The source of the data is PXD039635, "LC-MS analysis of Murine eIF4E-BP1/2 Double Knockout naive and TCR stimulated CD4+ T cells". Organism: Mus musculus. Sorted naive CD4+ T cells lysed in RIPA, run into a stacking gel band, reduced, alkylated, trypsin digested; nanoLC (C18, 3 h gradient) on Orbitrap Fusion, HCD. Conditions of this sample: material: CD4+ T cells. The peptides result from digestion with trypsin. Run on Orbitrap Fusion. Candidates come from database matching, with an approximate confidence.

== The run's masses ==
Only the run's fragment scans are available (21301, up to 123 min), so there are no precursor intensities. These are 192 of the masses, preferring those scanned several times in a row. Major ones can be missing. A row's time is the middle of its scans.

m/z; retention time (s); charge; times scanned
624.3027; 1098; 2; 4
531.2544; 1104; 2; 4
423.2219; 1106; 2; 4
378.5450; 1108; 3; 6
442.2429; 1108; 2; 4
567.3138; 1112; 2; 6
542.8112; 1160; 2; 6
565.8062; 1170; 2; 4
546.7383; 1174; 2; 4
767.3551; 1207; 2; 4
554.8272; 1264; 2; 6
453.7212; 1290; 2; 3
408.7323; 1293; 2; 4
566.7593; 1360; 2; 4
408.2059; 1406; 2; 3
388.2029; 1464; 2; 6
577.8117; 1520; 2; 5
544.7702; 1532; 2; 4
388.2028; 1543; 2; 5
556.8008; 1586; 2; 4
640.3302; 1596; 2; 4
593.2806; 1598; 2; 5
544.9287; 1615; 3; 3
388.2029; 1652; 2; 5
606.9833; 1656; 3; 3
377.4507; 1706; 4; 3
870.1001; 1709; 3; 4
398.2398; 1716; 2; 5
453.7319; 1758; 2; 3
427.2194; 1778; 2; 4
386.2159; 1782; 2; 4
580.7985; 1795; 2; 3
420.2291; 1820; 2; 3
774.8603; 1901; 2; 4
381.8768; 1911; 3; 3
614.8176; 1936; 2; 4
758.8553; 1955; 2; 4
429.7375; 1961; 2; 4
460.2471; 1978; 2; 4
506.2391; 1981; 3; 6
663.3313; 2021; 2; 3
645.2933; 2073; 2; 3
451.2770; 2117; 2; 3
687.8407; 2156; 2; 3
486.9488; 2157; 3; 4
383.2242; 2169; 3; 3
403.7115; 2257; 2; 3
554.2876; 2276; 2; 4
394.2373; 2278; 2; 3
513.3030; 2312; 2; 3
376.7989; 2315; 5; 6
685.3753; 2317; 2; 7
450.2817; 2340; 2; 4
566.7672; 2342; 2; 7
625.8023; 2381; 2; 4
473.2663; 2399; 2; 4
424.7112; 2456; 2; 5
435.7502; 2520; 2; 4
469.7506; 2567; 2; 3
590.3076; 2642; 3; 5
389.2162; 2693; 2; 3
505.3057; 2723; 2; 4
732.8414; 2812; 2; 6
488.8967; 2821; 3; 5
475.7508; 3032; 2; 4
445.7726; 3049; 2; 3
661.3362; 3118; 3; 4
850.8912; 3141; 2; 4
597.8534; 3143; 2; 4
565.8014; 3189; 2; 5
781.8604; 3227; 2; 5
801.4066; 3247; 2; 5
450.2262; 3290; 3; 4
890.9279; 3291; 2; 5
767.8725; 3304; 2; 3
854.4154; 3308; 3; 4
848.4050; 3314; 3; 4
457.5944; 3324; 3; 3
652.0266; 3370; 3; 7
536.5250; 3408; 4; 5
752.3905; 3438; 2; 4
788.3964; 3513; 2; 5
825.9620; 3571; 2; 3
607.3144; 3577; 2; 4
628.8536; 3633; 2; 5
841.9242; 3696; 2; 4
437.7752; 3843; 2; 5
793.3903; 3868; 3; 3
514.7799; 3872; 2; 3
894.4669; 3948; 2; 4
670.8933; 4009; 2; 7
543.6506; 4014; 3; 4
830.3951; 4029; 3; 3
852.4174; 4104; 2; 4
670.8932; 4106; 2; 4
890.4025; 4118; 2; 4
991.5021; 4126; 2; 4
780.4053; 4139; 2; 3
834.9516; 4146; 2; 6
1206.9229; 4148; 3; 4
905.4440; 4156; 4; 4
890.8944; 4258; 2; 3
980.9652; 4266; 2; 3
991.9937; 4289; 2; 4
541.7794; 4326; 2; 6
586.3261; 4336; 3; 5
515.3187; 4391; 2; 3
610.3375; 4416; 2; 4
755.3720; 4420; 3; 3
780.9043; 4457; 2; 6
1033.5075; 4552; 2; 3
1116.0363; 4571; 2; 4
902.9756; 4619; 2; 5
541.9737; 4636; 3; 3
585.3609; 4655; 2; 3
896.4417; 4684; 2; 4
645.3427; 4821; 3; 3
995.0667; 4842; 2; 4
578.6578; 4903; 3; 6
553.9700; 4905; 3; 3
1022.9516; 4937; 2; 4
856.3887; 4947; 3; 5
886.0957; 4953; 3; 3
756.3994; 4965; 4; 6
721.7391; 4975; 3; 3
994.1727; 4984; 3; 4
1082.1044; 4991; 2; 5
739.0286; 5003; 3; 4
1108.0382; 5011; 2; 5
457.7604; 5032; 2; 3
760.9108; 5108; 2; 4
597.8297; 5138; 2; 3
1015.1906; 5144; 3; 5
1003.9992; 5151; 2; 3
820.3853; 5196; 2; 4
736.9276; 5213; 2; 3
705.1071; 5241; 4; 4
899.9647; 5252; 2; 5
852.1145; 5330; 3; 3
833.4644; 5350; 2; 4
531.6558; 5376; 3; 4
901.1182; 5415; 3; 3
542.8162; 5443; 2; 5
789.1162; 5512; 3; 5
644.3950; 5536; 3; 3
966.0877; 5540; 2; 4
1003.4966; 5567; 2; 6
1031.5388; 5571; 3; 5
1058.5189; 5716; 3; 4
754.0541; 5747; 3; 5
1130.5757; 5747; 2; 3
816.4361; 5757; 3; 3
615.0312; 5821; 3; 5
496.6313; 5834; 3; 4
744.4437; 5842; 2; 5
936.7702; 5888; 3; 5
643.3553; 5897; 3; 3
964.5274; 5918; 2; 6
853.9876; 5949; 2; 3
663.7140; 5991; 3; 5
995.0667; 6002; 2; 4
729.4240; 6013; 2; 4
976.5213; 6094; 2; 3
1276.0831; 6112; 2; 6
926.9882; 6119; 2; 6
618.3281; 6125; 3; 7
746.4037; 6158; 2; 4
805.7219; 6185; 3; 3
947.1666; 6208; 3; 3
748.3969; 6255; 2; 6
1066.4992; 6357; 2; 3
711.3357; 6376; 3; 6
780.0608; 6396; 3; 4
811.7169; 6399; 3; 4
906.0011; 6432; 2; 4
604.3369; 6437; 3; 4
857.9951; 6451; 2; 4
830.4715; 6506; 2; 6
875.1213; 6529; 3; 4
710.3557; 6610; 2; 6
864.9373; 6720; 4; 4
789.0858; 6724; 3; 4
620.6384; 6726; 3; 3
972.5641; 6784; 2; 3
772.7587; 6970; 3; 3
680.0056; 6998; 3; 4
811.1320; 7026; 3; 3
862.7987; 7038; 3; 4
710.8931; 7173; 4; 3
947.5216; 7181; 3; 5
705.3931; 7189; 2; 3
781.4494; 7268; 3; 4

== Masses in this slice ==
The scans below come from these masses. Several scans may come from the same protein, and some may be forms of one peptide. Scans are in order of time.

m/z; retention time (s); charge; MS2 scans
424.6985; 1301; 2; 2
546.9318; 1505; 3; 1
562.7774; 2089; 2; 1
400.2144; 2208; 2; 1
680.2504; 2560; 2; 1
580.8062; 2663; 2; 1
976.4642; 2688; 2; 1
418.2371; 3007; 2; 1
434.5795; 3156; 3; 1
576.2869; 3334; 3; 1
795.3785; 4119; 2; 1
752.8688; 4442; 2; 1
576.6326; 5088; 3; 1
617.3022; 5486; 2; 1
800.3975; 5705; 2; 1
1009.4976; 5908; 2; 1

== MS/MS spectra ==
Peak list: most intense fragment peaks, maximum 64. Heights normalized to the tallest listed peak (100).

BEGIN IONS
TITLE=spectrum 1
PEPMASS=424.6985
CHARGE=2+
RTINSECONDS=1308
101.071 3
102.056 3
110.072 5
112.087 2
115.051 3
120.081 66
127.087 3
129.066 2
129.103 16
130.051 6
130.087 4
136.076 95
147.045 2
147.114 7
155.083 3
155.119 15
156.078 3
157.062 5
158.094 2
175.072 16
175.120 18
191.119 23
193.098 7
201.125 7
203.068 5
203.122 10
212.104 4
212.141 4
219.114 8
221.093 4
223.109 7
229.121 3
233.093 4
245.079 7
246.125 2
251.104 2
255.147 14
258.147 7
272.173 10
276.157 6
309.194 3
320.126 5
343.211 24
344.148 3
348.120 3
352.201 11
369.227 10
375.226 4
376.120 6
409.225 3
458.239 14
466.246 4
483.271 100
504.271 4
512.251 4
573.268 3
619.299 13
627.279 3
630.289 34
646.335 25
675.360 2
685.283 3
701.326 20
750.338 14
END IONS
Peak labels:
- 175.120: y1
- 272.173: y2
- 369.227: y3
- 483.271: y5
- 646.335: y6
- 203.068: b2
- 158.094: y1-NH3
- 255.147: y2-NH3
- 352.201: y3-NH3
- 409.225: y4-NH3
- 466.246: y5-NH3
- 348.120: b3-H2O
- 175.072: a2
- 115.051: int(GG)
- 127.087: int(GP-CO)
- 155.083: int(GP)
- 193.098: int(YG-CO)
- 212.104: int(GGP)
- 221.093: int(YG)
- 223.109: int(SY-CO)
- 233.093: int(SY-H2O)
- 251.104: int(SY)
- 112.087: Imm-R-NH3
- 136.076: Imm-Y
Top candidate: DSYGGPPR (confidence 99%)

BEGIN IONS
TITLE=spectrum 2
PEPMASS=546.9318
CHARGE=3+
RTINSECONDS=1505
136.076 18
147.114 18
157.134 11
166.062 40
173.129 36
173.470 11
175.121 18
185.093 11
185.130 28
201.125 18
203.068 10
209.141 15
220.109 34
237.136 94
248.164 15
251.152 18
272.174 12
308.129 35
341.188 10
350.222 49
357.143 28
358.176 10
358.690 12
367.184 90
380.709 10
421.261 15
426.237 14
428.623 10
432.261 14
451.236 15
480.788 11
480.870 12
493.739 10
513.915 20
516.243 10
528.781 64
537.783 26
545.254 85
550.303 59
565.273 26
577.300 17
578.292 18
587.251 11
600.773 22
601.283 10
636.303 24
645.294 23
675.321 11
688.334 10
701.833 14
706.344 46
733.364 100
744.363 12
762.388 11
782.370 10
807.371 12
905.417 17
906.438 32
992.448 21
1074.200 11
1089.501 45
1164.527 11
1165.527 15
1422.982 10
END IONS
Peak labels:
- 147.114: y1
- 308.129: y2
- 565.273: y4
- 636.303: y5
- 733.364: y6
- 367.184: y6^2+
- 905.417: y8
- 992.448: y9
- 1089.501: y10
- 545.254: y10^2+
- 645.294: y12^2+
- 701.833: y13^2+
- 513.915: y14^3+
- 237.136: b2
- 350.222: b3
- 421.261: b4
- 550.303: b5
- 906.438: b9
- 358.176: y6-H2O^2+
- 600.773: y11-H2O^2+
- 358.690: b7-H2O^2+
- 209.141: a2
- 157.134: int(LA-CO)
- 185.093: int(PS)
- 185.130: int(LA)
- 251.152: int(HL)
- 357.143: int(PSGD)
- 426.237: int(PAKE)
- 451.236: int(HLAE)
- 587.251: int(PAKEC[Carboxymethyl])
Top candidate: VHLAEPSGDPAKEC[Carboxymethyl]K (confidence 99%)

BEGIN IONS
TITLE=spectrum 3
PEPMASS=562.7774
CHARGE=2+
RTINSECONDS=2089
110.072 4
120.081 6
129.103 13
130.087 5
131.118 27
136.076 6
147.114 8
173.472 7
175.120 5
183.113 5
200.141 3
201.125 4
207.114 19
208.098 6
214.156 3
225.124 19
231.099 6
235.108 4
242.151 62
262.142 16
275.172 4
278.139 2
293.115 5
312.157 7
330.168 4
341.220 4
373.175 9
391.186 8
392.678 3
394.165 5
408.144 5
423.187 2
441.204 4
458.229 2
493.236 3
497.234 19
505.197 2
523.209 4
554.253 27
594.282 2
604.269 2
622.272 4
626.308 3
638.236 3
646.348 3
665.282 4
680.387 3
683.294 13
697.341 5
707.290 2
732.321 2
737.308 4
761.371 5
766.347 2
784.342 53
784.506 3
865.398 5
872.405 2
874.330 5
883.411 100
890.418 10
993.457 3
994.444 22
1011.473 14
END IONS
Peak labels:
- 147.114: y1
- 262.142: y2
- 391.186: y3
- 554.253: y4
- 683.294: y5
- 784.342: y6
- 392.678: y6^2+
- 883.411: y7
- 1011.473: y8
- 242.151: b2
- 341.220: b3
- 129.103: y1-H2O
- 130.087: y1-NH3
- 373.175: y3-H2O
- 665.282: y5-H2O
- 865.398: y7-H2O
- 993.457: y8-H2O
- 994.444: y8-NH3
- 497.234: y8-H2O^2+
- 225.124: b2-NH3
- 214.156: a2
- 183.113: int(VT-H2O)
- 201.125: int(VT)
- 231.099: int(TE)
- 293.115: int(EY)
- 312.157: int(VTE-H2O)
- 330.168: int(VTE)
- 394.165: int(TEY)
- 408.144: int(YED)
- 458.229: int(QVTE)
- 493.236: int(VTEY)
- 523.209: int(TEYE)
- 136.076: Imm-Y
Top candidate: IQVTEYEDK (confidence 99%)

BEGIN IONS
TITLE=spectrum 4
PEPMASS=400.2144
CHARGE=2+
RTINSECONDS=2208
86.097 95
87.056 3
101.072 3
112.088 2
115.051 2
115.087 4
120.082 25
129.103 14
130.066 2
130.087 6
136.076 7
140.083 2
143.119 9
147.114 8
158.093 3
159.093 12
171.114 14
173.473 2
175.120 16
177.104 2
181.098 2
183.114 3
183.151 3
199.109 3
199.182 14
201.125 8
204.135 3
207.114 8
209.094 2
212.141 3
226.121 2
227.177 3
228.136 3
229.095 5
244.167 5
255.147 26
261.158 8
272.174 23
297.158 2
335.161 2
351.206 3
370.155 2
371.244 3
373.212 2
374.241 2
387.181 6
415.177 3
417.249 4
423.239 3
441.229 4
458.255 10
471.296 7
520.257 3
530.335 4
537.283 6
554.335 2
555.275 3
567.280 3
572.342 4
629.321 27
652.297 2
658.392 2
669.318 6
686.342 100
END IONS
Peak labels:
- 175.120: y1
- 272.174: y2
- 458.255: y3
- 629.321: y5
- 686.342: y6
- 171.114: b2
- 228.136: b3
- 158.093: y1-NH3
- 255.147: y2-NH3
- 441.229: y3-NH3
- 555.275: y4-NH3
- 669.318: y6-NH3
- 335.161: y6-NH3^2+
- 143.119: a2
- 115.051: int(GG)
- 229.095: int(GGN)
- 415.177: int(GGNW)
- 86.097: Imm-L/I
- 87.056: Imm-N
- 112.088: Imm-R-NH3
- 159.093: Imm-W
Top candidate: LGGNWPR (confidence 95%)

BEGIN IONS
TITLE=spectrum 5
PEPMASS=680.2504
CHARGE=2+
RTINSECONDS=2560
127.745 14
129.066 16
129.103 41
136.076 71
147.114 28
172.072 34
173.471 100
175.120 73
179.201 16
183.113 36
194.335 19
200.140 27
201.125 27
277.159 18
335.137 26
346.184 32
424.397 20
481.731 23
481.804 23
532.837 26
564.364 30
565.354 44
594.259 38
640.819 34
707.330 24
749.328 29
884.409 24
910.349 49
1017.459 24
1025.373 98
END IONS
Peak labels:
- 175.120: y1
- 346.184: y4
- 749.328: y7
- 910.349: y8
- 1025.373: y9
- 172.072: b2
- 335.137: b3
- 136.076: Imm-Y
Top candidate: NGYDC[Carboxymethyl]EC[Carboxymethyl]LGGGR (confidence 99%)

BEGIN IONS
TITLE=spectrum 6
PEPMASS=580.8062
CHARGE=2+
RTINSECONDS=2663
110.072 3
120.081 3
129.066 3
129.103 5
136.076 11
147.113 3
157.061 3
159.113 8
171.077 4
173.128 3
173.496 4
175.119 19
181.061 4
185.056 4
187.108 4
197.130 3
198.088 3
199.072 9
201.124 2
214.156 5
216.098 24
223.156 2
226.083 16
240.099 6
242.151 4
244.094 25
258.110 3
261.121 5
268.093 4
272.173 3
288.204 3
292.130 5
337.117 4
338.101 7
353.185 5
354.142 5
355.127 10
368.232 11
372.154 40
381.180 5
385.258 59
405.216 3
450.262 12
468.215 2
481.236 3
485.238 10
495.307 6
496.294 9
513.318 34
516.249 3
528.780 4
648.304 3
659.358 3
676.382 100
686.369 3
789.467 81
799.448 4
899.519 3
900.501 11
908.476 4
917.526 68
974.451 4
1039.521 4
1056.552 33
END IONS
Peak labels:
- 175.119: y1
- 288.204: y2
- 385.258: y3
- 513.318: y4
- 676.382: y5
- 789.467: y6
- 917.526: y7
- 244.094: b2
- 372.154: b3
- 485.238: b4
- 648.304: b5
- 368.232: y3-NH3
- 495.307: y4-H2O
- 496.294: y4-NH3
- 659.358: y5-NH3
- 900.501: y7-NH3
- 226.083: b2-H2O
- 354.142: b3-H2O
- 355.127: b3-NH3
- 468.215: b4-NH3
- 216.098: a2
- 214.156: int(QL-CO)
- 240.099: int(EQ-H2O)
- 242.151: int(QL)
- 258.110: int(EQ)
- 292.130: int(YQ)
- 405.216: int(QLY)
- 136.076: Imm-Y
Top candidate: NEQLYQPLR (confidence 99%)

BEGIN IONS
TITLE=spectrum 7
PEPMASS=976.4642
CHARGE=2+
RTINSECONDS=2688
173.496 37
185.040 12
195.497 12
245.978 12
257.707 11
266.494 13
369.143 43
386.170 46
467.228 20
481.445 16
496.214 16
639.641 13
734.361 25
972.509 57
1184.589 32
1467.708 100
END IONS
Peak labels:
- 972.509: y9
- 1184.589: y11
- 1467.708: y14
- 734.361: y14^2+
- 386.170: b3
- 369.143: b3-NH3
- 467.228: b4-H2O
Top candidate: QEQVPGEPDPQGVSEVEK (confidence 60%)

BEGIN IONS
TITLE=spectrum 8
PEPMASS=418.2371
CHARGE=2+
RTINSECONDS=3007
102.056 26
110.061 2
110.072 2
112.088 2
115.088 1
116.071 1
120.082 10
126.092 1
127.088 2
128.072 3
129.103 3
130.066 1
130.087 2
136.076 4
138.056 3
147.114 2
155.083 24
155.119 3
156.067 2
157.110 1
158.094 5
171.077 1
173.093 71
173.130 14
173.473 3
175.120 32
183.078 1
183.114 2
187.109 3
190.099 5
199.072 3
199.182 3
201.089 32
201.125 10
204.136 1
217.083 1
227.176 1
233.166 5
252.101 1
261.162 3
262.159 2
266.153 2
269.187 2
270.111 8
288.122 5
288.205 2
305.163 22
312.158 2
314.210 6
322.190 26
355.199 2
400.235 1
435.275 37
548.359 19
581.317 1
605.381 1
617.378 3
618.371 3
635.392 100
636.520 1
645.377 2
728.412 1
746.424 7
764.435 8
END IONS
Peak labels:
- 175.120: y1
- 322.190: y2
- 435.275: y3
- 548.359: y4
- 635.392: y5
- 764.435: y6
- 201.089: b2
- 288.122: b3
- 157.110: y1-H2O
- 158.094: y1-NH3
- 305.163: y2-NH3
- 617.378: y5-H2O
- 618.371: y5-NH3
- 746.424: y6-H2O
- 183.078: b2-H2O
- 270.111: b3-H2O
- 173.093: a2
- 173.130: int(SL-CO)
- 183.114: int(SL-H2O)
- 199.072: int(ES-H2O)
- 199.182: int(LI-CO)
- 201.125: int(SL)
- 217.083: int(ES)
- 227.176: int(LI)
- 233.166: int(IF-CO)
- 261.162: int(IF)
- 314.210: int(SLI)
- 102.056: Imm-E
- 112.088: Imm-R-NH3
- 120.082: Imm-F
Top candidate: AESLIFR (confidence 99%)

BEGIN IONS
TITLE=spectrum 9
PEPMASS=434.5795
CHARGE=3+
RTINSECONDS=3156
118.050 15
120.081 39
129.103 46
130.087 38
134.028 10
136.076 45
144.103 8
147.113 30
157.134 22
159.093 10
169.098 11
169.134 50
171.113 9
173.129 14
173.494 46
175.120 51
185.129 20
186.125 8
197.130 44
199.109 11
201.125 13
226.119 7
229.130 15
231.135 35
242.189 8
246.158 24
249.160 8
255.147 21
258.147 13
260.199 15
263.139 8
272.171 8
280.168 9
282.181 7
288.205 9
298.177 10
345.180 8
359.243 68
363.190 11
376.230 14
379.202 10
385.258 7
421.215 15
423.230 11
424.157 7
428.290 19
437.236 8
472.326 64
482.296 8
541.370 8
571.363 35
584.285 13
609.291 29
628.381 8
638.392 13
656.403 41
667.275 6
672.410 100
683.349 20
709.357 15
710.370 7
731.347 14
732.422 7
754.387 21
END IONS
Peak labels:
- 175.120: y1
- 246.158: y2
- 359.243: y3
- 472.326: y4
- 732.422: y6
- 242.189: b2
- 731.347: b6
- 229.130: y2-NH3
Top candidate: IKNVDC[Carboxymethyl]VLLAR (confidence 99%)

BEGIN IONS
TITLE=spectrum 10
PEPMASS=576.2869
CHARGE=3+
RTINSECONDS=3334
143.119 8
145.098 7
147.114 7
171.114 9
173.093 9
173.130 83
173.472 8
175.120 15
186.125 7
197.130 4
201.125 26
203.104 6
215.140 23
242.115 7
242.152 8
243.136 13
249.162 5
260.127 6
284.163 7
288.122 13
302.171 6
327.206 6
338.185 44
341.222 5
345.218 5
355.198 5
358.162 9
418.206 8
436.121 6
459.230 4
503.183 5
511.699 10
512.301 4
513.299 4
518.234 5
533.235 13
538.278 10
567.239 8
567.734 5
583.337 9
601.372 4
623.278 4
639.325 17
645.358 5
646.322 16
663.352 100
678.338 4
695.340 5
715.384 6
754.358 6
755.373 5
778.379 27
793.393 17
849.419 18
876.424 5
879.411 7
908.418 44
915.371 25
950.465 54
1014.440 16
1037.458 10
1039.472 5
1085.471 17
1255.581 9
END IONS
Peak labels:
- 175.120: y1
- 538.278: y4
- 639.325: y5
- 754.358: y6
- 915.371: y7
- 1014.440: y8
- 1085.471: y9
- 1255.581: y11
- 203.104: b2
- 260.127: b3
- 242.115: b3-H2O
- 355.198: b4-H2O
Top candidate: TTGLVGLAVC[Carboxymethyl]DTPHER (confidence 99%)

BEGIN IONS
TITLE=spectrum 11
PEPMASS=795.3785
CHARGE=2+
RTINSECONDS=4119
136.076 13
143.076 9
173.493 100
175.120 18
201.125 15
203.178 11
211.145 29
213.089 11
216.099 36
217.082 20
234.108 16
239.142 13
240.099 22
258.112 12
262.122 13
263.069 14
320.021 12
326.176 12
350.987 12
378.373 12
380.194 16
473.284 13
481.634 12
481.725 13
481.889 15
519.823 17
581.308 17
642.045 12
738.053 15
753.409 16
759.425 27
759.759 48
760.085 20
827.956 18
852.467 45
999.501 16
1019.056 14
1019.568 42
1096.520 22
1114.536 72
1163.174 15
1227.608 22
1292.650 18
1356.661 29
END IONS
Peak labels:
- 234.108: y2
- 380.194: b3
- 852.467: b7
- 999.501: b8
- 1114.536: b9
- 1227.608: b10
- 1356.661: b11
- 216.099: y2-H2O
- 217.082: y2-NH3
- 1096.520: b9-H2O
- 1292.650: b11-CH4SO
- 136.076: Imm-Y
Top candidate: EIHPYLVM[Oxidation]DLEQS (confidence 99%)

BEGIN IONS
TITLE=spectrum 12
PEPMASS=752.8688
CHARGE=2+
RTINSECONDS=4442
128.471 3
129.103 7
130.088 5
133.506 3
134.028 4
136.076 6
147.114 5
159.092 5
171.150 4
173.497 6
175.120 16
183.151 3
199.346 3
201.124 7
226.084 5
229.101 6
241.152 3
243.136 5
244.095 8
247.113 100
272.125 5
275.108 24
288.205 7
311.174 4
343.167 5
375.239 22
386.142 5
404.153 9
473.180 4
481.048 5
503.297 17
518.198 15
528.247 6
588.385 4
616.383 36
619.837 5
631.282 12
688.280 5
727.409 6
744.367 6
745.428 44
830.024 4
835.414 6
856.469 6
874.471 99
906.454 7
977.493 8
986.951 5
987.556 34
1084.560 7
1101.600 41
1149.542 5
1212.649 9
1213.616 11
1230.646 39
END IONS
Peak labels:
- 175.120: y1
- 288.205: y2
- 375.239: y3
- 503.297: y4
- 616.383: y5
- 745.428: y6
- 874.471: y7
- 987.556: y8
- 1101.600: y9
- 1230.646: y10
- 275.108: b2
- 404.153: b3
- 518.198: b4
- 631.282: b5
- 727.409: y6-H2O
- 1213.616: y10-NH3
- 386.142: b3-H2O
- 134.028: a1
- 247.113: a2
- 744.367: parent-NH3^2+
- 201.124: int(SL)
- 226.084: int(EN-H2O)
- 243.136: int(IE)
- 244.095: int(EN)
Top candidate: C[Carboxymethyl]IENLEELQSLR (confidence 99%)

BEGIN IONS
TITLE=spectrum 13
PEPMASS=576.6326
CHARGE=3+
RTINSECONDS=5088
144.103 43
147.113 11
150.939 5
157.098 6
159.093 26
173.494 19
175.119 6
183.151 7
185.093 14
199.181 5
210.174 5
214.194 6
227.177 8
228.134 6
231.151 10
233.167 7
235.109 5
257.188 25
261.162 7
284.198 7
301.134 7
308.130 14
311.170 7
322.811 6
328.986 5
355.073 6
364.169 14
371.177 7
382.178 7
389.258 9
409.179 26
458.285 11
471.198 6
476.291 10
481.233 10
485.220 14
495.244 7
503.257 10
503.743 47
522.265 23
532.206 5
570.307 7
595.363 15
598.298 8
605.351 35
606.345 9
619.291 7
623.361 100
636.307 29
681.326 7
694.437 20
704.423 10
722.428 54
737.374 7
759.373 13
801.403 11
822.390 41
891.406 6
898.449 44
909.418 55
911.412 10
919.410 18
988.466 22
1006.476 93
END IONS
Peak labels:
- 147.113: y1
- 308.130: y2
- 409.179: y3
- 522.265: y4
- 636.307: y5
- 822.390: y6
- 909.418: y7
- 1006.476: y8
- 503.743: y8^2+
- 389.258: b3
- 476.291: b4
- 623.361: b5
- 722.428: b6
- 891.406: y7-H2O
- 988.466: y8-H2O
- 458.285: b4-H2O
- 605.351: b5-H2O
- 704.423: b6-H2O
- 214.194: a2
- 595.363: a5
- 694.437: a6
- 157.098: int(PS-CO)
- 185.093: int(PS)
- 233.167: int(LF-CO)
- 235.109: int(FS)
- 261.162: int(LF)
- 301.134: int(WN)
- 364.169: int(FSF-H2O)
- 371.177: int(PSW)
- 382.178: int(FSF)
- 485.220: int(PSWN)
- 159.093: Imm-W
Top candidate: KLFSFVPSWNLTC[Carboxymethyl]K (confidence 99%)

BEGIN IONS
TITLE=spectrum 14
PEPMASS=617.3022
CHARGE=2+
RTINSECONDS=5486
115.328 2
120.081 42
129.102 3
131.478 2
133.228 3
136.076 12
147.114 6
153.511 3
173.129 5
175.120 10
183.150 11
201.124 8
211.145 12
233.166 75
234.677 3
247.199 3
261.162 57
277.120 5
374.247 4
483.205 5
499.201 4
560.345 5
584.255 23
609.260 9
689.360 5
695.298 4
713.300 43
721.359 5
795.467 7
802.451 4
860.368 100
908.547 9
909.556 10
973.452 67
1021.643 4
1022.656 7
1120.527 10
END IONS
Peak labels:
- 175.120: y1
- 483.205: y3
- 584.255: y4
- 713.300: y5
- 860.368: y6
- 973.452: y7
- 1120.527: y8
- 261.162: b2
- 374.247: b3
- 233.166: a2
- 277.120: int(FE)
- 120.081: Imm-F
Top candidate: LFIFETFC[Carboxymethyl]R (confidence 99%)

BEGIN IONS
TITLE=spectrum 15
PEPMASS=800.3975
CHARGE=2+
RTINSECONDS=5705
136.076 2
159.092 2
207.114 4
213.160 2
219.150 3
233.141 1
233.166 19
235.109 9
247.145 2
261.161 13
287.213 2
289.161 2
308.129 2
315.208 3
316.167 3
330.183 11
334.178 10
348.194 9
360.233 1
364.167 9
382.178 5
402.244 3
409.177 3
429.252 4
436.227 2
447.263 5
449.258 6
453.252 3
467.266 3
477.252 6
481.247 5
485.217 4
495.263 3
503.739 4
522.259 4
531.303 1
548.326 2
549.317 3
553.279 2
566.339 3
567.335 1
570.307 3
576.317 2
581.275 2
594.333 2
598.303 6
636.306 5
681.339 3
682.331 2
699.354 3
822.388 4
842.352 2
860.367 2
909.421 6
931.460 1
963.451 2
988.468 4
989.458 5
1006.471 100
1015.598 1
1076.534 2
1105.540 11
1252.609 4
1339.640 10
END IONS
Relative to scan 13, this peptide measures about 128.10 Da lighter. Shared peaks include that scan's y2, y3, y4, y5, y6, y7, y8 and y8^2+. Shifted by that mass: that scan's b3 to 261.161 (b2 here), b4 to 348.194 (b3 here), b5 to 495.263 (b4 here), b6 to 594.333 (b5 here).
Peak labels:
- 308.129: y2
- 409.177: y3
- 522.259: y4
- 636.306: y5
- 822.388: y6
- 909.421: y7
- 1006.471: y8
- 503.739: y8^2+
- 1105.540: y9
- 553.279: y9^2+
- 1252.609: y10
- 1339.640: y11
- 261.161: b2
- 348.194: b3
- 495.263: b4
- 594.333: b5
- 988.468: y8-H2O
- 330.183: b3-H2O
- 477.252: b4-H2O
- 576.317: b5-H2O
- 233.166: a2
- 467.266: a4
- 566.339: a5
- 207.114: int(FS-CO)
- 219.150: int(FV-CO)
- 235.109: int(FS)
- 247.145: int(FV)
- 316.167: int(SFV-H2O)
- 334.178: int(SFV)
- 364.167: int(FSF-H2O)
- 382.178: int(FSF)
- 481.247: int(FSFV)
- 485.217: int(PSWN)
- 598.303: int(PSWNL)
- 699.354: int(PSWNLT)
- 159.092: Imm-W
Top candidate: LFSFVPSWNLTC[Carboxymethyl]K (confidence 99%)

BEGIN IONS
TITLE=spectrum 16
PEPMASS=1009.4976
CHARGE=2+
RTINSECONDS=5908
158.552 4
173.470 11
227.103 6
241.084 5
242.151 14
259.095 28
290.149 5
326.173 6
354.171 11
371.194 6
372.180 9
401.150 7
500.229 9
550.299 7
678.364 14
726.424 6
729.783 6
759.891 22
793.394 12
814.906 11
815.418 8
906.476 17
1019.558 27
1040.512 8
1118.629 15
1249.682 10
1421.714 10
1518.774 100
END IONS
Peak labels:
- 290.149: y2
- 550.299: y4
- 678.364: y5
- 793.394: y6
- 906.476: y7
- 1019.558: y8
- 1118.629: y9
- 1249.682: y10
- 1421.714: y12
- 1518.774: y13
- 759.891: y13^2+
- 259.095: b2
- 372.180: b3
- 814.906: y14-H2O^2+
- 815.418: y14-NH3^2+
- 241.084: b2-H2O
- 354.171: b3-H2O
- 242.151: int(IQ)
- 371.194: int(EIQ)
- 401.150: int(PGDM)
Top candidate: EEIQPGDMVIIDQFIDR (confidence 99%)

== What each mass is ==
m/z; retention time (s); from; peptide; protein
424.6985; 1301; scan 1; DSYGGPPR; Rbmxl1
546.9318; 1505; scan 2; VHLAEPSGDPAKEC[Carboxymethyl]K; Phpt1
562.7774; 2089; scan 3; IQVTEYEDK; Cd3d
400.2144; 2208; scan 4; LGGNWPR; Cd3d
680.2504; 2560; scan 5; NGYDC[Carboxymethyl]EC[Carboxymethyl]LGGGR; Phpt1
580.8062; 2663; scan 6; NEQLYQPLR; Cd3d
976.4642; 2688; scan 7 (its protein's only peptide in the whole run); QEQVPGEPDPQGVSEVEK (uncertain); Ogfr, if the peptide is right (rests on one peptide)
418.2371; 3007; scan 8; AESLIFR; Mtap
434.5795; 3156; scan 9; IKNVDC[Carboxymethyl]VLLAR; Mtap
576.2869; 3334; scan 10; TTGLVGLAVC[Carboxymethyl]DTPHER; Ndufa5
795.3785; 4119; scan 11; EIHPYLVM[Oxidation]DLEQS; Pycard
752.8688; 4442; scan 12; C[Carboxymethyl]IENLEELQSLR; Ppp1r7
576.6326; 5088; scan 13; KLFSFVPSWNLTC[Carboxymethyl]K; Pycard
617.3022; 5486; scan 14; LFIFETFC[Carboxymethyl]R; Eif3e
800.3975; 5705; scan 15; LFSFVPSWNLTC[Carboxymethyl]K; Pycard
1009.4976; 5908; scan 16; EEIQPGDMVIIDQFIDR; Mtap

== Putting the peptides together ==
- Scans 2 and 5: 2 peptides of 14 kDa phosphohistidine phosphatase (Phpt1, Q9DAK9). These scans cover residues 26-40 and 66-77 of its 124 residues.
- Scans 3, 4 and 6: 3 peptides of T-cell surface glycoprotein CD3 delta chain (Cd3d, P04235). These scans cover residues 24-32, 145-153 and 163-169 of its 173 residues.
- Scans 8, 9 and 16: 3 peptides of S-methyl-5'-thioadenosine phosphorylase (Mtap, Q9CQ65). These scans cover residues 50-60, 100-116 and 181-187 of its 283 residues.
- Scans 11, 13 and 15: 3 peptides of Apoptosis-associated speck-like protein containing a CARD (Pycard, Q9EPB4). These scans cover residues 159-172 and 181-193 of its 193 residues.